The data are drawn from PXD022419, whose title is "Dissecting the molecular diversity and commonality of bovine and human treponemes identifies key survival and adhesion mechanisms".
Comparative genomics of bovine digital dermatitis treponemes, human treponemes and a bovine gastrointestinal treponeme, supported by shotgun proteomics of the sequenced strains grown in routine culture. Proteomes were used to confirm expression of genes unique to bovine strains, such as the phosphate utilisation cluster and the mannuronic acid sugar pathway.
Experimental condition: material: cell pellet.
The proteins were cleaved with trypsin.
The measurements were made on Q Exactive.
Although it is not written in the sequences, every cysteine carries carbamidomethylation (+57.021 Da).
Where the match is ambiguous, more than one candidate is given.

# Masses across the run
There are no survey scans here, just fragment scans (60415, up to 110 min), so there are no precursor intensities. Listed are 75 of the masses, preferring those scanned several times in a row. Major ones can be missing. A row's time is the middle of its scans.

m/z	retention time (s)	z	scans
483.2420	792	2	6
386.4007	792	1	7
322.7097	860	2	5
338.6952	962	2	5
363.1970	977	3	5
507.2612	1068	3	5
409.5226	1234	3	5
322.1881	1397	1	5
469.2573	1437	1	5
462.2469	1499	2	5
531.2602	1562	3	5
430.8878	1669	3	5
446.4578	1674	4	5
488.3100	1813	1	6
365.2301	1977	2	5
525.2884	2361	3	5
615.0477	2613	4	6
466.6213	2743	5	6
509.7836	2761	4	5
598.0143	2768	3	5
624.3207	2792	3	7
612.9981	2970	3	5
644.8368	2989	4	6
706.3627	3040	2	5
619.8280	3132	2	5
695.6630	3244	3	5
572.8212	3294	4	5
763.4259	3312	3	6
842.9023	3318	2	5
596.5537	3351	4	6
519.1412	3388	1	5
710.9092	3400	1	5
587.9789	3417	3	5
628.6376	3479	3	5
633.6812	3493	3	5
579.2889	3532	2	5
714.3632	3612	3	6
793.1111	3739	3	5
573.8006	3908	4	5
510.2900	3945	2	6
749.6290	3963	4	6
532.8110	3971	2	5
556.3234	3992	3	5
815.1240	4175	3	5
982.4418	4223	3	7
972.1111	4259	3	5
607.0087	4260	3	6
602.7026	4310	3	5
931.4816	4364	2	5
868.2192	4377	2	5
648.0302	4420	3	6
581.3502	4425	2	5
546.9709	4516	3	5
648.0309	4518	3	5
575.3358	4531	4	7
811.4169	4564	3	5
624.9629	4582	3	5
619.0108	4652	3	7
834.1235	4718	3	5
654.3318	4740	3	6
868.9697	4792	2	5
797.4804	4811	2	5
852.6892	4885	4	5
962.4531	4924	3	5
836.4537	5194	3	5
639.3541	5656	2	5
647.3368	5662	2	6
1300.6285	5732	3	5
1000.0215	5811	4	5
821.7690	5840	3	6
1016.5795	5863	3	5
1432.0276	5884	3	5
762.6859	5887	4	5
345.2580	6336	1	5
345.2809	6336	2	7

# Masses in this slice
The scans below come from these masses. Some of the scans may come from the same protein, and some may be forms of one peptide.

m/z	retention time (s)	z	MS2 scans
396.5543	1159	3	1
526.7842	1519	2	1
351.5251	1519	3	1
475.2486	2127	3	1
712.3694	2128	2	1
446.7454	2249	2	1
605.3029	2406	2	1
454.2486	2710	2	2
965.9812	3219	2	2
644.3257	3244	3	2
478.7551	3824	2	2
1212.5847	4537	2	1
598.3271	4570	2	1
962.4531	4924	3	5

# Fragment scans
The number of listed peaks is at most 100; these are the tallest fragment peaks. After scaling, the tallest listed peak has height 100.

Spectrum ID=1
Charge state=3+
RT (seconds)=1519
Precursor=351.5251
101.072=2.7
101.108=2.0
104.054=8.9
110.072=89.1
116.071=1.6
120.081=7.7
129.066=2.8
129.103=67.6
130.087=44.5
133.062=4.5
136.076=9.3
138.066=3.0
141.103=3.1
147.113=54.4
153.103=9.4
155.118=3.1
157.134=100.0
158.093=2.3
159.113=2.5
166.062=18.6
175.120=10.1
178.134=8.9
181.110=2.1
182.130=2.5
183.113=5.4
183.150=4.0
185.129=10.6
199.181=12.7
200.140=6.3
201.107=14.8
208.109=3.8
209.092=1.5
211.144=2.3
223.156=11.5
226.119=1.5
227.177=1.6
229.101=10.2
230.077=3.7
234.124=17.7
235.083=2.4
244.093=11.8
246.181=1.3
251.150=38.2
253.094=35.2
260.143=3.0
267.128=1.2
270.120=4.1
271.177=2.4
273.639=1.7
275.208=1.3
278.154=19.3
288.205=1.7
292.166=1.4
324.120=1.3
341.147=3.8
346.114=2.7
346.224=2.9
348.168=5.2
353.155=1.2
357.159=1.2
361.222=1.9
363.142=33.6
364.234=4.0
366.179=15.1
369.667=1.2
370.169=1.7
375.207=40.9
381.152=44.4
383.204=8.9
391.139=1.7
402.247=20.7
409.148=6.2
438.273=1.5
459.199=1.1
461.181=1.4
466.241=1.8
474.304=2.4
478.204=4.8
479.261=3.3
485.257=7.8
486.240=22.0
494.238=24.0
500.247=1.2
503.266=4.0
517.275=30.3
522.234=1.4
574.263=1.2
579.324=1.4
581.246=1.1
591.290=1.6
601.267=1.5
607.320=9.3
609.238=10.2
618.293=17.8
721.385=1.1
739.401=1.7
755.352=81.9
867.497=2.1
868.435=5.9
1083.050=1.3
Putative peptide: ALLHDQPMK 99%
Matched peaks: imm(Q) 101.072, imm(K) 101.108, imm(M) 104.054, imm(H) 110.072, y1-H2O 129.103, y1-NH3 130.087, y1 147.113, a2 157.134, b2 185.129, internal-LL-CO 199.181, internal-PM-CO 201.107, internal-LH-CO 223.156, internal-QP 226.119, internal-LL 227.177, internal-PM 229.101, internal-DQ 244.093, internal-LH 251.150, internal-HD 253.094, y2-H2O 260.143, y2 278.154, internal-DQP 341.147, internal-QPM 357.159, internal-LLH 364.234, internal-LHD 366.179, y6-NH3++ 369.667, y3 375.207, internal-HDQ 381.152, internal-HDQP 478.204, internal-LLHD 479.261, y4-H2O 485.257, y4-NH3 486.240, internal-LHDQ 494.238, y4 503.266, y5-NH3 601.267, y5 618.293, y6 755.352, y7 868.435

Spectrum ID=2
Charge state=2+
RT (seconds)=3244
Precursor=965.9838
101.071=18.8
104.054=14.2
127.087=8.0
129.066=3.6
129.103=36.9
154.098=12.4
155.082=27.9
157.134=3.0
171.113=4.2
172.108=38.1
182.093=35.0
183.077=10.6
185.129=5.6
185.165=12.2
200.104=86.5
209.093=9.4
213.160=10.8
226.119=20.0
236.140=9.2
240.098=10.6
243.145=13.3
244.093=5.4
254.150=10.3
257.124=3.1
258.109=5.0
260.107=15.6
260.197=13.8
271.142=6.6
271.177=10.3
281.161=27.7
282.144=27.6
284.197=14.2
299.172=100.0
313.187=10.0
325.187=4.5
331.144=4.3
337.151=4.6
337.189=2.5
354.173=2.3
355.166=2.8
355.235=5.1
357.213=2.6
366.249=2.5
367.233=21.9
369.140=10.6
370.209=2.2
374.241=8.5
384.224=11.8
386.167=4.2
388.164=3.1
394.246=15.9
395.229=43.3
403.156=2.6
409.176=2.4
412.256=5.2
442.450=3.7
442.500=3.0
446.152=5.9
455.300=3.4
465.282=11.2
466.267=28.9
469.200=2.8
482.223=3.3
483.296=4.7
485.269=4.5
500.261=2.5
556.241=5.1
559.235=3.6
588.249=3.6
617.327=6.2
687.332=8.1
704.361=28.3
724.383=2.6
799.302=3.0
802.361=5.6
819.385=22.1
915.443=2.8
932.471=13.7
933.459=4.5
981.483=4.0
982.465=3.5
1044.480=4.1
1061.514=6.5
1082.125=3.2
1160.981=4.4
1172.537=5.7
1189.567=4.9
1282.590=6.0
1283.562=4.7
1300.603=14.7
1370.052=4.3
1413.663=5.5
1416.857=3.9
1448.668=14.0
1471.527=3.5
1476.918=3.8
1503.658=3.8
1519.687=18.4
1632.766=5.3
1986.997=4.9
Putative peptide: QAVLAMQQELDSNENKL 99%
Matched peaks: a1 101.071, imm(M) 104.054, internal-LA-CO 157.134, internal-AV 171.113, a2 172.108, b2-H2O 182.093, b2-NH3 183.077, internal-LA 185.129, internal-VL-CO 185.165, b2 200.104, internal-VL 213.160, internal-QE-H2O 240.098, internal-NK 243.145, internal-NE 244.093, internal-QQ 257.124, internal-QE 258.109, internal-MQ 260.107, y2 260.197, a3 271.177, b3-H2O 281.161, b3-NH3 282.144, internal-AVL 284.197, b3 299.172, internal-AMQ 331.144, internal-AVLA 355.235, y3-NH3 357.213, y3 374.241, internal-QQE 386.167, internal-MQQ 388.164, b4-H2O 394.246, b4-NH3 395.229, b4 412.256, internal-DSNE 446.152, a5 455.300, b5-H2O 465.282, b5-NH3 466.267, b5 483.296, y4-H2O 485.269, y5 617.327, y6-NH3 687.332, y6 704.361, b7-H2O 724.383, y7-NH3 802.361, y7 819.385, y8-NH3 915.443, y8 932.471, b9-H2O 981.483, b9-NH3 982.465, y9-NH3 1044.480, y9 1061.514, y10-NH3 1172.537, y10 1189.567, y11-NH3 1300.603, y12 1448.668

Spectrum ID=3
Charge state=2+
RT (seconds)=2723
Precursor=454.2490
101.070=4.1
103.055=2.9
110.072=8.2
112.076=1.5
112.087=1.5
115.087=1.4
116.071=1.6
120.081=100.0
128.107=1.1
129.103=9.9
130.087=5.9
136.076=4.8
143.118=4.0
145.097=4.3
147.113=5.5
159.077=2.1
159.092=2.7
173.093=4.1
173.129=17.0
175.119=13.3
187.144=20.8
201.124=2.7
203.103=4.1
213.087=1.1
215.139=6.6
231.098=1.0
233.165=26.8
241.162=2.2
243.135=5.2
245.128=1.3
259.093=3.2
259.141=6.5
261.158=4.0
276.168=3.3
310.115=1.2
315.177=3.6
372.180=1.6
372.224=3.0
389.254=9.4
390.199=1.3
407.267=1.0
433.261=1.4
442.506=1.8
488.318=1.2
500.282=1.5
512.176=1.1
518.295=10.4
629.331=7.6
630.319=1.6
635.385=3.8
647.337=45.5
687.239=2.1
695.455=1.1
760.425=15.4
Putative peptide: FLEELTR 90%; or FIKEENK 5%
More than one peptide fits the precursor and some of the fragments.
Matched peaks (best match): imm(R-NH3) 112.087, imm(F) 120.081, y1 175.119, internal-LT-CO 187.144, internal-LT 215.139, internal-EE-CO 231.098, a2 233.165, internal-LE 243.135, internal-EE 259.093, y2-NH3 259.141, b2 261.158, y2 276.168, internal-LEE 372.180, y3-NH3 372.224, y3 389.254, b3 390.199, y4-H2O 500.282, y4 518.295, y5-H2O 629.331, y5-NH3 630.319, y5 647.337, y6 760.425

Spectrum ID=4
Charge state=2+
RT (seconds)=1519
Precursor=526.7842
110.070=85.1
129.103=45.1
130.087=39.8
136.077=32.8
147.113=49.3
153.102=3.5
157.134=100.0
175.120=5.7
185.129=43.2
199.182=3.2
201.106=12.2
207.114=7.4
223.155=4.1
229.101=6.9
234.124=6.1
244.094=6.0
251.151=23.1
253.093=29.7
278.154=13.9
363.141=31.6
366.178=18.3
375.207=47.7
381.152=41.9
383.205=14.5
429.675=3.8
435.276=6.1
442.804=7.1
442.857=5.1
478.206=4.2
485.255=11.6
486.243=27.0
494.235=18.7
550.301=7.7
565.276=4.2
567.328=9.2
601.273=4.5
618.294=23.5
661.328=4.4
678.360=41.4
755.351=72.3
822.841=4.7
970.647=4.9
The same neutral mass as scan 1, at another charge and at about the same time. Shared peaks include that scan's b2, y1, y2, y3, y5 and y6.
Putative peptide: ALLHDQPMK 99%
Matched peaks: imm(H) 110.070, y1-H2O 129.103, y1-NH3 130.087, y1 147.113, a2 157.134, b2 185.129, internal-PM-CO 201.106, internal-LH-CO 223.155, internal-PM 229.101, internal-DQ 244.094, internal-LH 251.151, internal-HD 253.093, y2 278.154, internal-LHD 366.178, y3 375.207, internal-HDQ 381.152, b4 435.276, internal-HDQP 478.206, y4-H2O 485.255, y4-NH3 486.243, internal-LHDQ 494.235, b5 550.301, y5-NH3 601.273, y5 618.294, b6-NH3 661.328, b6 678.360, y6 755.351

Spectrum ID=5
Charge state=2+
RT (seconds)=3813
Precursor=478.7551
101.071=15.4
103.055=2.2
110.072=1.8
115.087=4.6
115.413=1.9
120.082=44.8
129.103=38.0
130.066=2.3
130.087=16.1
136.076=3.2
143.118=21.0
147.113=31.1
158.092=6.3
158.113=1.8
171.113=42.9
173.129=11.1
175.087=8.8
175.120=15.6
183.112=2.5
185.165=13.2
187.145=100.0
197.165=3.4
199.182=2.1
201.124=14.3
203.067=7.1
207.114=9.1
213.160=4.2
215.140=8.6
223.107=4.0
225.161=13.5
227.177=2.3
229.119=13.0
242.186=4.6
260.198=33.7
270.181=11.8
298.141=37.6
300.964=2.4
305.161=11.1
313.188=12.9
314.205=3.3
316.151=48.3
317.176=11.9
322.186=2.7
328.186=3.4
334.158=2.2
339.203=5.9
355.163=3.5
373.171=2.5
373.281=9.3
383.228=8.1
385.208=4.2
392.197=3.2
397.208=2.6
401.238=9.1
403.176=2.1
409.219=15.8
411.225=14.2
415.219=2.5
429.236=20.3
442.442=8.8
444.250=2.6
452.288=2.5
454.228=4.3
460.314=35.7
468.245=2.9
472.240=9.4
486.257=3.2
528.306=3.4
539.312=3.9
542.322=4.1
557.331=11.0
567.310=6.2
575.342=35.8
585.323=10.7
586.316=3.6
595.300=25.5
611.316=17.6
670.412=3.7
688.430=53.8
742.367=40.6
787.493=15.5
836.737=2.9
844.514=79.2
Putative peptide: TLFWSFR 98%
Matched peaks: imm(F) 120.082, y1-NH3 158.092, y1 175.120, a2 187.145, b2 215.140, y2-NH3 305.161, y2 322.186, y3-NH3 392.197, y3 409.219, y4 595.300, y5 742.367
Likely co-fragmented peptide: IGVLDSLLK (2+, m/z 479.30): y1 147.113, b2 171.113, y2 260.198, b3 270.181, y3 373.281, y4 460.314, y5 575.342, b6 585.323, y6 688.430, y7 787.493, y8 844.514

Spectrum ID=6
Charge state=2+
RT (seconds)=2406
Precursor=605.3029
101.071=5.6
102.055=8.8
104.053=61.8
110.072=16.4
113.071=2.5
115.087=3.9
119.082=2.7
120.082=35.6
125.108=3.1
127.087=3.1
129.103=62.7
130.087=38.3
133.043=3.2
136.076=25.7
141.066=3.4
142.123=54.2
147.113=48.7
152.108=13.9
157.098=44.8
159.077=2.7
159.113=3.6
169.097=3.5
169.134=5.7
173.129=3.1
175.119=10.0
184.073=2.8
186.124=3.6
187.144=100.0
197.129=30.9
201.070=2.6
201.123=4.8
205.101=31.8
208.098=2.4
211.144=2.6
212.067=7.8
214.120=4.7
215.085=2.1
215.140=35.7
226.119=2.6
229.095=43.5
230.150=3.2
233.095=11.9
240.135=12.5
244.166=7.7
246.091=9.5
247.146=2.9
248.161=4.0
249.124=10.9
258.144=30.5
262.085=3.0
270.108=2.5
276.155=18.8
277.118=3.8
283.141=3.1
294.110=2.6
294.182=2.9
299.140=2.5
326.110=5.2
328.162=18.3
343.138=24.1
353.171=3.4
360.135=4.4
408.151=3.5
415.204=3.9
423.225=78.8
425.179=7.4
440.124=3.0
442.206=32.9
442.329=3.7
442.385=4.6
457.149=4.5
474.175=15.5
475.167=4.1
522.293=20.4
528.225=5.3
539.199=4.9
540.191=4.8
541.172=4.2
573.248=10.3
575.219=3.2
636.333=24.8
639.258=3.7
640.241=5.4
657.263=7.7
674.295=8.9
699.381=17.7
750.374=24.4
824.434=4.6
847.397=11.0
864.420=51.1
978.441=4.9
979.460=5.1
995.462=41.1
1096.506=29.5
Putative peptide: ITMNNNVFEK 99%
Matched peaks: imm(E) 102.055, imm(M) 104.053, imm(F) 120.082, y1-H2O 129.103, y1-NH3 130.087, y1 147.113, internal-NV-CO 186.124, a2 187.144, b2-H2O 197.129, internal-TM-CO 205.101, internal-NV 214.120, internal-TM-H2O 215.085, b2 215.140, internal-NN 229.095, internal-TM 233.095, internal-MN 246.091, internal-VF 247.146, internal-FE-CO 249.124, y2-H2O 258.144, y2 276.155, internal-FE 277.118, internal-NNV 328.162, internal-NNN 343.138, internal-MNN 360.135, y3 423.225, b4-H2O 442.206, internal-MNNN 474.175, y4 522.293, y5 636.333, y6 750.374, y7-NH3 847.397, y7 864.420, y8-NH3 978.441, y8 995.462, y9 1096.506

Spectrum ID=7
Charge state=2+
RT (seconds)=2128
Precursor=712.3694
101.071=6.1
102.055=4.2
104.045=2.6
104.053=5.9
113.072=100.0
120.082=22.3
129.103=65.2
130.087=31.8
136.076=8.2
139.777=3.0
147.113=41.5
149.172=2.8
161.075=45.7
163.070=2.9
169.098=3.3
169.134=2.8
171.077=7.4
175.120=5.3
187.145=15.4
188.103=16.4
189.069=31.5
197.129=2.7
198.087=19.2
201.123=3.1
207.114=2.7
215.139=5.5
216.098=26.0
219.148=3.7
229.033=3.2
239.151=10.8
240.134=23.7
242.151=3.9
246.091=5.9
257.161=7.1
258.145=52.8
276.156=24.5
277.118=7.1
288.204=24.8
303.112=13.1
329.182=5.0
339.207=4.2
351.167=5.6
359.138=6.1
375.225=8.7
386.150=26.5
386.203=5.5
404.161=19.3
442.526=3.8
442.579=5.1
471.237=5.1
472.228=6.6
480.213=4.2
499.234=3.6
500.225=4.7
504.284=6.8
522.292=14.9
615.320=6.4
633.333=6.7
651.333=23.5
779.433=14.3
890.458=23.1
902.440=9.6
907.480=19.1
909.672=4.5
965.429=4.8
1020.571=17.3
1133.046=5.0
Putative peptide: GMNTIQKEFVEK 99%
Matched peaks: imm(Q) 101.071, imm(E) 102.055, imm(M) 104.053, imm(F) 120.082, y1-H2O 129.103, y1-NH3 130.087, y1 147.113, a2 161.075, internal-TI-CO 187.145, internal-NT-CO 188.103, b2 189.069, internal-TI-H2O 197.129, internal-NT-H2O 198.087, internal-TI 215.139, internal-NT 216.098, internal-IQ 242.151, internal-MN 246.091, internal-QK 257.161, y2-H2O 258.145, y2 276.156, internal-EF 277.118, b3 303.112, internal-NTI 329.182, y3 375.225, b4-H2O 386.150, internal-QKE 386.203, b4 404.161, b5-H2O 499.234, y4-H2O 504.284, y4 522.292, y5 651.333, y6 779.433, y7-NH3 890.458, b8 902.440, y7 907.480, y8 1020.571

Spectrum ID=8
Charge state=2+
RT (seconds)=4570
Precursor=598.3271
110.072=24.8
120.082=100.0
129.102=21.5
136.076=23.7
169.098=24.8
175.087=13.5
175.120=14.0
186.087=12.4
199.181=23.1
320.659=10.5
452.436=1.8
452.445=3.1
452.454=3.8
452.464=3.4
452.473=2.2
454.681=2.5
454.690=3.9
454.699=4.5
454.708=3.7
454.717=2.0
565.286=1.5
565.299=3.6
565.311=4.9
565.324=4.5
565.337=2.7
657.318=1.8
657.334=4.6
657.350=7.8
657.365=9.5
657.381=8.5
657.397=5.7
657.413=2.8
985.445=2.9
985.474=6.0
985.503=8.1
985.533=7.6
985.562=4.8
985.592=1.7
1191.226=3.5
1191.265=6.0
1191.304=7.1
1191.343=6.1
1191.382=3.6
Putative peptide: no reliable match

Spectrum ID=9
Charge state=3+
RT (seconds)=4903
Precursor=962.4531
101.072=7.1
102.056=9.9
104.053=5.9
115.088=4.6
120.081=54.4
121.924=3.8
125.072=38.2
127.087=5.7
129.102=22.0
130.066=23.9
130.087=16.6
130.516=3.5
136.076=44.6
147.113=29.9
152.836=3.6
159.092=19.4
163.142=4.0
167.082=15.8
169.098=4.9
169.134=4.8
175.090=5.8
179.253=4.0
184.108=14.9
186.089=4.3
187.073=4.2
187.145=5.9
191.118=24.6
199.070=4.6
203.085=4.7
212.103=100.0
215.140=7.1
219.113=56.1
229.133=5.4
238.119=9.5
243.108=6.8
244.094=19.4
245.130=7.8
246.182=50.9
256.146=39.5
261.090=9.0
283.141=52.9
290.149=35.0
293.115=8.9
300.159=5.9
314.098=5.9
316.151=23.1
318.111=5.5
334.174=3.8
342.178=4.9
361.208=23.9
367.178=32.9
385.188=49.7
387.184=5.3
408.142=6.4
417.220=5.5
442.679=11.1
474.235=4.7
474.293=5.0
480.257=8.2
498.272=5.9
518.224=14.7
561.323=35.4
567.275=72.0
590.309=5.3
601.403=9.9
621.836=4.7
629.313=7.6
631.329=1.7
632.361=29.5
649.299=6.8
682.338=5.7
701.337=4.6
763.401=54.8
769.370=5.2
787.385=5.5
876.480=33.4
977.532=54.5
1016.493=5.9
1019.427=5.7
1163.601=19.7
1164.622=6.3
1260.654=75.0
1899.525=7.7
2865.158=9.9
Putative peptide: FAAMEGLYEDSEPNAPWTIMASIDVK 99%
Matched peaks: imm(E) 102.056, imm(M) 104.053, imm(F) 120.081, y1-H2O 129.102, y1-NH3 130.087, imm(Y) 136.076, y1 147.113, imm(W) 159.092, internal-AP 169.098, internal-AM-CO 175.090, internal-PN-CO 184.108, internal-NA 186.089, internal-EG 187.073, internal-TI-CO 187.145, a2 191.118, internal-AM 203.085, internal-PN 212.103, internal-TI 215.140, b2 219.113, y4-NH3++ 229.133, internal-IM 245.130, y2 246.182, internal-ME 261.090, internal-PNA 283.141, b3 290.149, internal-YE 293.115, internal-SID 316.151, internal-MEG 318.111, internal-GLY 334.174, y3 361.208, internal-PWT-H2O 367.178, internal-PWT 385.188, internal-ASID 387.184, internal-YED 408.142, y4 474.293, y9-H2O++ 480.257, internal-PWTI 498.272, y5 561.323, y11-H2O++ 621.836, internal-PWTIM 629.313, y6 632.361, y7 763.401, y8 876.480, y9 977.532, y10 1163.601, y11 1260.654

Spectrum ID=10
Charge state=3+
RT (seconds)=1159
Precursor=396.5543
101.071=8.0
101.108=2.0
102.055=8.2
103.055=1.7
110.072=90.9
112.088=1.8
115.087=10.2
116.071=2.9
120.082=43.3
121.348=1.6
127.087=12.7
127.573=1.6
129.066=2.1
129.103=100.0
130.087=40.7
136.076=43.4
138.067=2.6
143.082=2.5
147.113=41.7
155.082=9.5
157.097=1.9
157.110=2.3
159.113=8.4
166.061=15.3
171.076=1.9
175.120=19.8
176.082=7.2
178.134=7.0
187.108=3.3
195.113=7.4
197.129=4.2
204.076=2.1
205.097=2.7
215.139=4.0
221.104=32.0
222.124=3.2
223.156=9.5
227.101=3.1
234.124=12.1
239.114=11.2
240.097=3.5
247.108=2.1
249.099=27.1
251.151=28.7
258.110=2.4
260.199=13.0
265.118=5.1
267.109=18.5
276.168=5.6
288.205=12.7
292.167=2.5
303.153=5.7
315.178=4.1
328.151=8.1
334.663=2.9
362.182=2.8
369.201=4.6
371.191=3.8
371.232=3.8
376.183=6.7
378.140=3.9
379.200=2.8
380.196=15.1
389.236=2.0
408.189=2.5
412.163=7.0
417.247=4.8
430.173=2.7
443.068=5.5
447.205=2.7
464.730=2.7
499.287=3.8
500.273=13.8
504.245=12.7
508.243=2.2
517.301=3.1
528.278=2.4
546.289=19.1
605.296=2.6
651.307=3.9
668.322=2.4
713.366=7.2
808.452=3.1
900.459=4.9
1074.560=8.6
Putative peptide: LHEYKQELK 99%
Matched peaks: imm(Q) 101.071, imm(K) 101.108, imm(E) 102.055, imm(H) 110.072, y1-H2O 129.103, y1-NH3 130.087, imm(Y) 136.076, y1 147.113, a2 223.156, b2 251.151, y2 260.199, b3-H2O 362.182, internal-QEL 371.191, y3-H2O 371.232, b3 380.196, y3 389.236, internal-HEY-H2O 412.163, internal-HEY 430.173, b7++ 464.730, y4-H2O 499.287, y4-NH3 500.273, y4 517.301, y6 808.452, y8 1074.560

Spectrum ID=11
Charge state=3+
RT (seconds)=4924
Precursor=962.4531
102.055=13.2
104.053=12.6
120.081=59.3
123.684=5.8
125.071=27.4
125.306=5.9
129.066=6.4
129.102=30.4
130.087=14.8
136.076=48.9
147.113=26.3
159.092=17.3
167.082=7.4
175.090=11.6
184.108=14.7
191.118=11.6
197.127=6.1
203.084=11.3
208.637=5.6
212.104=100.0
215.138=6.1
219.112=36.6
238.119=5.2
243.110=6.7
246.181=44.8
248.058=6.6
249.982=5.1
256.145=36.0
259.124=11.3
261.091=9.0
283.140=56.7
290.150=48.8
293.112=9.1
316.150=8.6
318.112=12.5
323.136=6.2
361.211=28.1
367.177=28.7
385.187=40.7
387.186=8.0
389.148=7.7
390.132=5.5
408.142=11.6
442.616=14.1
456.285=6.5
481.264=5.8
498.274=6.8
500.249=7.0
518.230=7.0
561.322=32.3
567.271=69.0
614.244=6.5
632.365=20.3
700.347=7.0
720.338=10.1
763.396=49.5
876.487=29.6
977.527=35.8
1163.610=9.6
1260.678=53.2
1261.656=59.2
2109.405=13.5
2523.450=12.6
The same precursor as scan 9 and at about the same time. Recurring here: scan 9's y3, y5, y6, y7, y8, y9, y10 and y11.
Putative peptide: FAAMEGLYEDSEPNAPWTIMASIDVK 99%
Matched peaks: imm(E) 102.055, imm(M) 104.053, imm(F) 120.081, y1-H2O 129.102, y1-NH3 130.087, imm(Y) 136.076, y1 147.113, imm(W) 159.092, internal-AM-CO 175.090, internal-PN-CO 184.108, a2 191.118, internal-TI-H2O 197.127, internal-AM 203.084, internal-PN 212.104, internal-TI 215.138, b2 219.112, y2 246.181, internal-ME 261.091, internal-PNA 283.140, b3 290.150, internal-YE 293.112, internal-SID 316.150, internal-MEG 318.112, y3 361.211, internal-PWT-H2O 367.177, internal-PWT 385.187, internal-ASID 387.186, internal-AMEG 389.148, internal-YED-H2O 390.132, internal-YED 408.142, y4-H2O 456.285, internal-PWTI 498.274, y5 561.322, y6 632.365, internal-PWTIMA 700.347, b7 720.338, y7 763.396, y8 876.487, y9 977.527, y10 1163.610, y11 1260.678

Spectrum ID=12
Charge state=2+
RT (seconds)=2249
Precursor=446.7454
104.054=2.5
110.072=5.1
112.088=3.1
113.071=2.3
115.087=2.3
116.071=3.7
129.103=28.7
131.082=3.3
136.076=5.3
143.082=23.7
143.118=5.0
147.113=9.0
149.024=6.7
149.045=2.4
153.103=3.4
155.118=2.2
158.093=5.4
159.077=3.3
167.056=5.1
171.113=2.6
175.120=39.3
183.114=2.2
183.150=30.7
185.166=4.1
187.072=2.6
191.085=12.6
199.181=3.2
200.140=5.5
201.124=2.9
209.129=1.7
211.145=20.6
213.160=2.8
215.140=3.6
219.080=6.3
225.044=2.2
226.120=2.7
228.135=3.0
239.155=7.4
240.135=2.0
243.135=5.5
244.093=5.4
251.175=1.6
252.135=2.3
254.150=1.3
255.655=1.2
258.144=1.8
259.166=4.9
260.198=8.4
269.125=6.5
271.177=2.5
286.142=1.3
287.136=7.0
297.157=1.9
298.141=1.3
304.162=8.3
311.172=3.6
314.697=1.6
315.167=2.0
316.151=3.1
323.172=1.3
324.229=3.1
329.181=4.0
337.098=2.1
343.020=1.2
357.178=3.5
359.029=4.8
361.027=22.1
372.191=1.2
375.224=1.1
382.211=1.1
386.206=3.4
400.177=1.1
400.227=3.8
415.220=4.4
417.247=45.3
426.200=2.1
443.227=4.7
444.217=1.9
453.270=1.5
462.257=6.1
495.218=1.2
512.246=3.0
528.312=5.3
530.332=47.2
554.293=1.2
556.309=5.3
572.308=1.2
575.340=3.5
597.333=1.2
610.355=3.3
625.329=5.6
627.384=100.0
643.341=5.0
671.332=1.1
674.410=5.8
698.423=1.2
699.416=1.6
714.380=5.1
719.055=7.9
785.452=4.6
Putative peptide: SMVISDIK 90%
Matched peaks: imm(M) 104.054, y1-H2O 129.103, y1 147.113, a2 191.085, b2 219.080, y2 260.198, y3 375.224, y4 462.257, y5 575.340, y6 674.410
Likely co-fragmented peptide: AKADGLSAPLIER (3+, m/z 447.59): y1 175.120, b2 200.140, b3 271.177, y2 304.162, b4 386.206, y3 417.247, b5 443.227, y4 530.332, b6 556.309, y5 627.384, b7 643.341, y6 698.423, b8 714.380, y7 785.452

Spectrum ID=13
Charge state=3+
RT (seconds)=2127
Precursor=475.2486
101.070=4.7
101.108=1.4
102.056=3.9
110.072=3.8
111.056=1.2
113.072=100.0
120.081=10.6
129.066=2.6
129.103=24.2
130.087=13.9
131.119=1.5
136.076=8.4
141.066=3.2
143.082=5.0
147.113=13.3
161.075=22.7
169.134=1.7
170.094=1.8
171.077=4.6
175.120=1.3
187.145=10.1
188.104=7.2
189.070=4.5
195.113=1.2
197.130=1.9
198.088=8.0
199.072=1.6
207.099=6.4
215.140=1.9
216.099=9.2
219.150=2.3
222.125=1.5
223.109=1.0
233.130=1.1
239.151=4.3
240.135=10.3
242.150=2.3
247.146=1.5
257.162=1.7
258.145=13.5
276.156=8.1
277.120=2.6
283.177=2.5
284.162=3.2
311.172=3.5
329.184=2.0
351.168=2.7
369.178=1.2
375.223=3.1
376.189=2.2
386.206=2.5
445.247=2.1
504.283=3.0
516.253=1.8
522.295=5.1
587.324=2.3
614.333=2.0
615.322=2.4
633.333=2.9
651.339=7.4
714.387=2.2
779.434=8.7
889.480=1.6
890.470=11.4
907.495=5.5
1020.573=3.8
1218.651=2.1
The same neutral mass as scan 7, in a different charge state and at about the same time. The peaks in common include scan 7's y1, y2, y3, y4, y5, y6, y7 and y8.
Putative peptide: GMNTIQKEFVEK 99%
Matched peaks: imm(Q) 101.070, imm(K) 101.108, imm(E) 102.056, imm(F) 120.081, y1-H2O 129.103, y1-NH3 130.087, y1 147.113, a2 161.075, b2 189.070, y2-H2O 258.145, y2 276.156, internal-NTI-H2O 311.172, internal-NTI 329.184, y3 375.223, internal-EFV 376.189, internal-QKE 386.206, y7-H2O++ 445.247, y4-H2O 504.283, b9-H2O++ 516.253, y4 522.295, y5-H2O 633.333, y5 651.339, y6 779.434, y7-H2O 889.480, y7-NH3 890.470, y7 907.495, y8 1020.573, y10-NH3 1218.651

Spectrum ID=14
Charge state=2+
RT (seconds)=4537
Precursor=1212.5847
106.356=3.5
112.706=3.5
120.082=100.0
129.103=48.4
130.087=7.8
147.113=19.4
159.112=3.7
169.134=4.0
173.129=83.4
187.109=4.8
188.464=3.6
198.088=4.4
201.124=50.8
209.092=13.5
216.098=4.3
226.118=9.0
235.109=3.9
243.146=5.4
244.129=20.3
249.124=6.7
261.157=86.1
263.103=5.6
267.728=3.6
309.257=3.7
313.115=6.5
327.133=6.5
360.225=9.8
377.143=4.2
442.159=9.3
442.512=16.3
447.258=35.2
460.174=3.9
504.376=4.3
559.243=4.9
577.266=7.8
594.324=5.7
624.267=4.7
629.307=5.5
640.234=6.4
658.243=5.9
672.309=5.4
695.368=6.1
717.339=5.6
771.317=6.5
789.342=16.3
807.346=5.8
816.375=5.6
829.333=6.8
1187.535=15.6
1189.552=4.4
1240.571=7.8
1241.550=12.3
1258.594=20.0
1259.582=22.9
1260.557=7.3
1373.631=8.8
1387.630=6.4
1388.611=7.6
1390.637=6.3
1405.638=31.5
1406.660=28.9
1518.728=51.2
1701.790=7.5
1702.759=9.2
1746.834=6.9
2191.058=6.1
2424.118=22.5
Putative peptide: unidentified

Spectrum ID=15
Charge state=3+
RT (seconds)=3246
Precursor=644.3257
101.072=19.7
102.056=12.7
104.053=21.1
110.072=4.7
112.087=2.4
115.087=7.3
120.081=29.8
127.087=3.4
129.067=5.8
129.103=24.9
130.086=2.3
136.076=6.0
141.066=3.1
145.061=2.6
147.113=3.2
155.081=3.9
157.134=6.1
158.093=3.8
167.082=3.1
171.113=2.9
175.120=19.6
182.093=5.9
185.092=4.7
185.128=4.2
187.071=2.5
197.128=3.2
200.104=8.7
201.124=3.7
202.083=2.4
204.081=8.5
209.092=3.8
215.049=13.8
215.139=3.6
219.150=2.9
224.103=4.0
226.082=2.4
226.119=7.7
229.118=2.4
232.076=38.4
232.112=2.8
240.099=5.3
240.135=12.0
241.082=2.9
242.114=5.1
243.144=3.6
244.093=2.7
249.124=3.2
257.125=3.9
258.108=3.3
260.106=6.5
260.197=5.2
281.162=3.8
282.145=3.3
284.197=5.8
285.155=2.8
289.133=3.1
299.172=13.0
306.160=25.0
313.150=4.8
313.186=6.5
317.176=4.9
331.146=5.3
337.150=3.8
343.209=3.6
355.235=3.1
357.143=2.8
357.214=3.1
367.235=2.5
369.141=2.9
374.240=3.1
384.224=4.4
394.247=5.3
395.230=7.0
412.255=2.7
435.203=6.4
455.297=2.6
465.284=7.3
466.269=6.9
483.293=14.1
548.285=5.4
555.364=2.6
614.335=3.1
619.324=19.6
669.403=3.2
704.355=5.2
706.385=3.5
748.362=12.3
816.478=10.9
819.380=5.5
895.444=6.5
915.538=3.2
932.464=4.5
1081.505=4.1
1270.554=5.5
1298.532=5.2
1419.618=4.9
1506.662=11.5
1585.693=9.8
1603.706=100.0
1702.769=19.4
Same neutral mass as scan 2, in a different charge state and at about the same time. Shared peaks include that scan's b3, b4, b5, y2, y3, y6, y7 and y8.
Putative peptide: QAVLAMQQELDSNENKL 99%
Matched peaks: a1 101.072, imm(E) 102.056, imm(M) 104.053, b2-H2O 182.093, b2 200.104, y4-H2O++ 243.144, y2 260.197, b3-H2O 281.162, b3-NH3 282.145, b3 299.172, y3-NH3 357.214, y3 374.240, b4-H2O 394.247, b4-NH3 395.230, b4 412.255, a5 455.297, b5-H2O 465.284, b5-NH3 466.269, b5 483.293, b6 614.335, y6 704.355, y7 819.380, y8 932.464

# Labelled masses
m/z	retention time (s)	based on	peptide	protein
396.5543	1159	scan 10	LHEYKQELK	purE
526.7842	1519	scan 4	ALLHDQPMK	cydA
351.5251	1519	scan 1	ALLHDQPMK	cydA
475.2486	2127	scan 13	GMNTIQKEFVEK	cydA
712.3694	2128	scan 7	GMNTIQKEFVEK	cydA
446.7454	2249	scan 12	SMVISDIK	moaC
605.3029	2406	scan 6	ITMNNNVFEK	moaC
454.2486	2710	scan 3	FLEELTR	-
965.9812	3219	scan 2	QAVLAMQQELDSNENKL	purE
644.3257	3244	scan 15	QAVLAMQQELDSNENKL	purE
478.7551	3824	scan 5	TLFWSFR	cydA
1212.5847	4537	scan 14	no label	-
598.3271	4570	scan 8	no label	-
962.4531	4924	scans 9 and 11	FAAMEGLYEDSEPNAPWTIMASIDVK	cydA

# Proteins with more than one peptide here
- Scans 1, 4, 5, 7, 9, 11 and 13: 4 peptides of Cytochrome bd ubiquinol oxidase subunit 1 (cydA, A0A0B7GTI3, Treponema phagedenis). These scans cover residues 241-275, 301-312 and 332-338 of its 467 residues.
- Scans 2, 10 and 15: 2 peptides of N5-carboxyaminoimidazole ribonucleotide mutase (purE, A0A0B7GTV9, Treponema phagedenis). These scans cover residues 139-164 of its 164 residues.
- Scans 6 and 12: 2 peptides of Cyclic pyranopterin monophosphate synthase (moaC, A0A0B7GW09, Treponema phagedenis). These scans cover residues 34-43 and 136-143 of its 158 residues.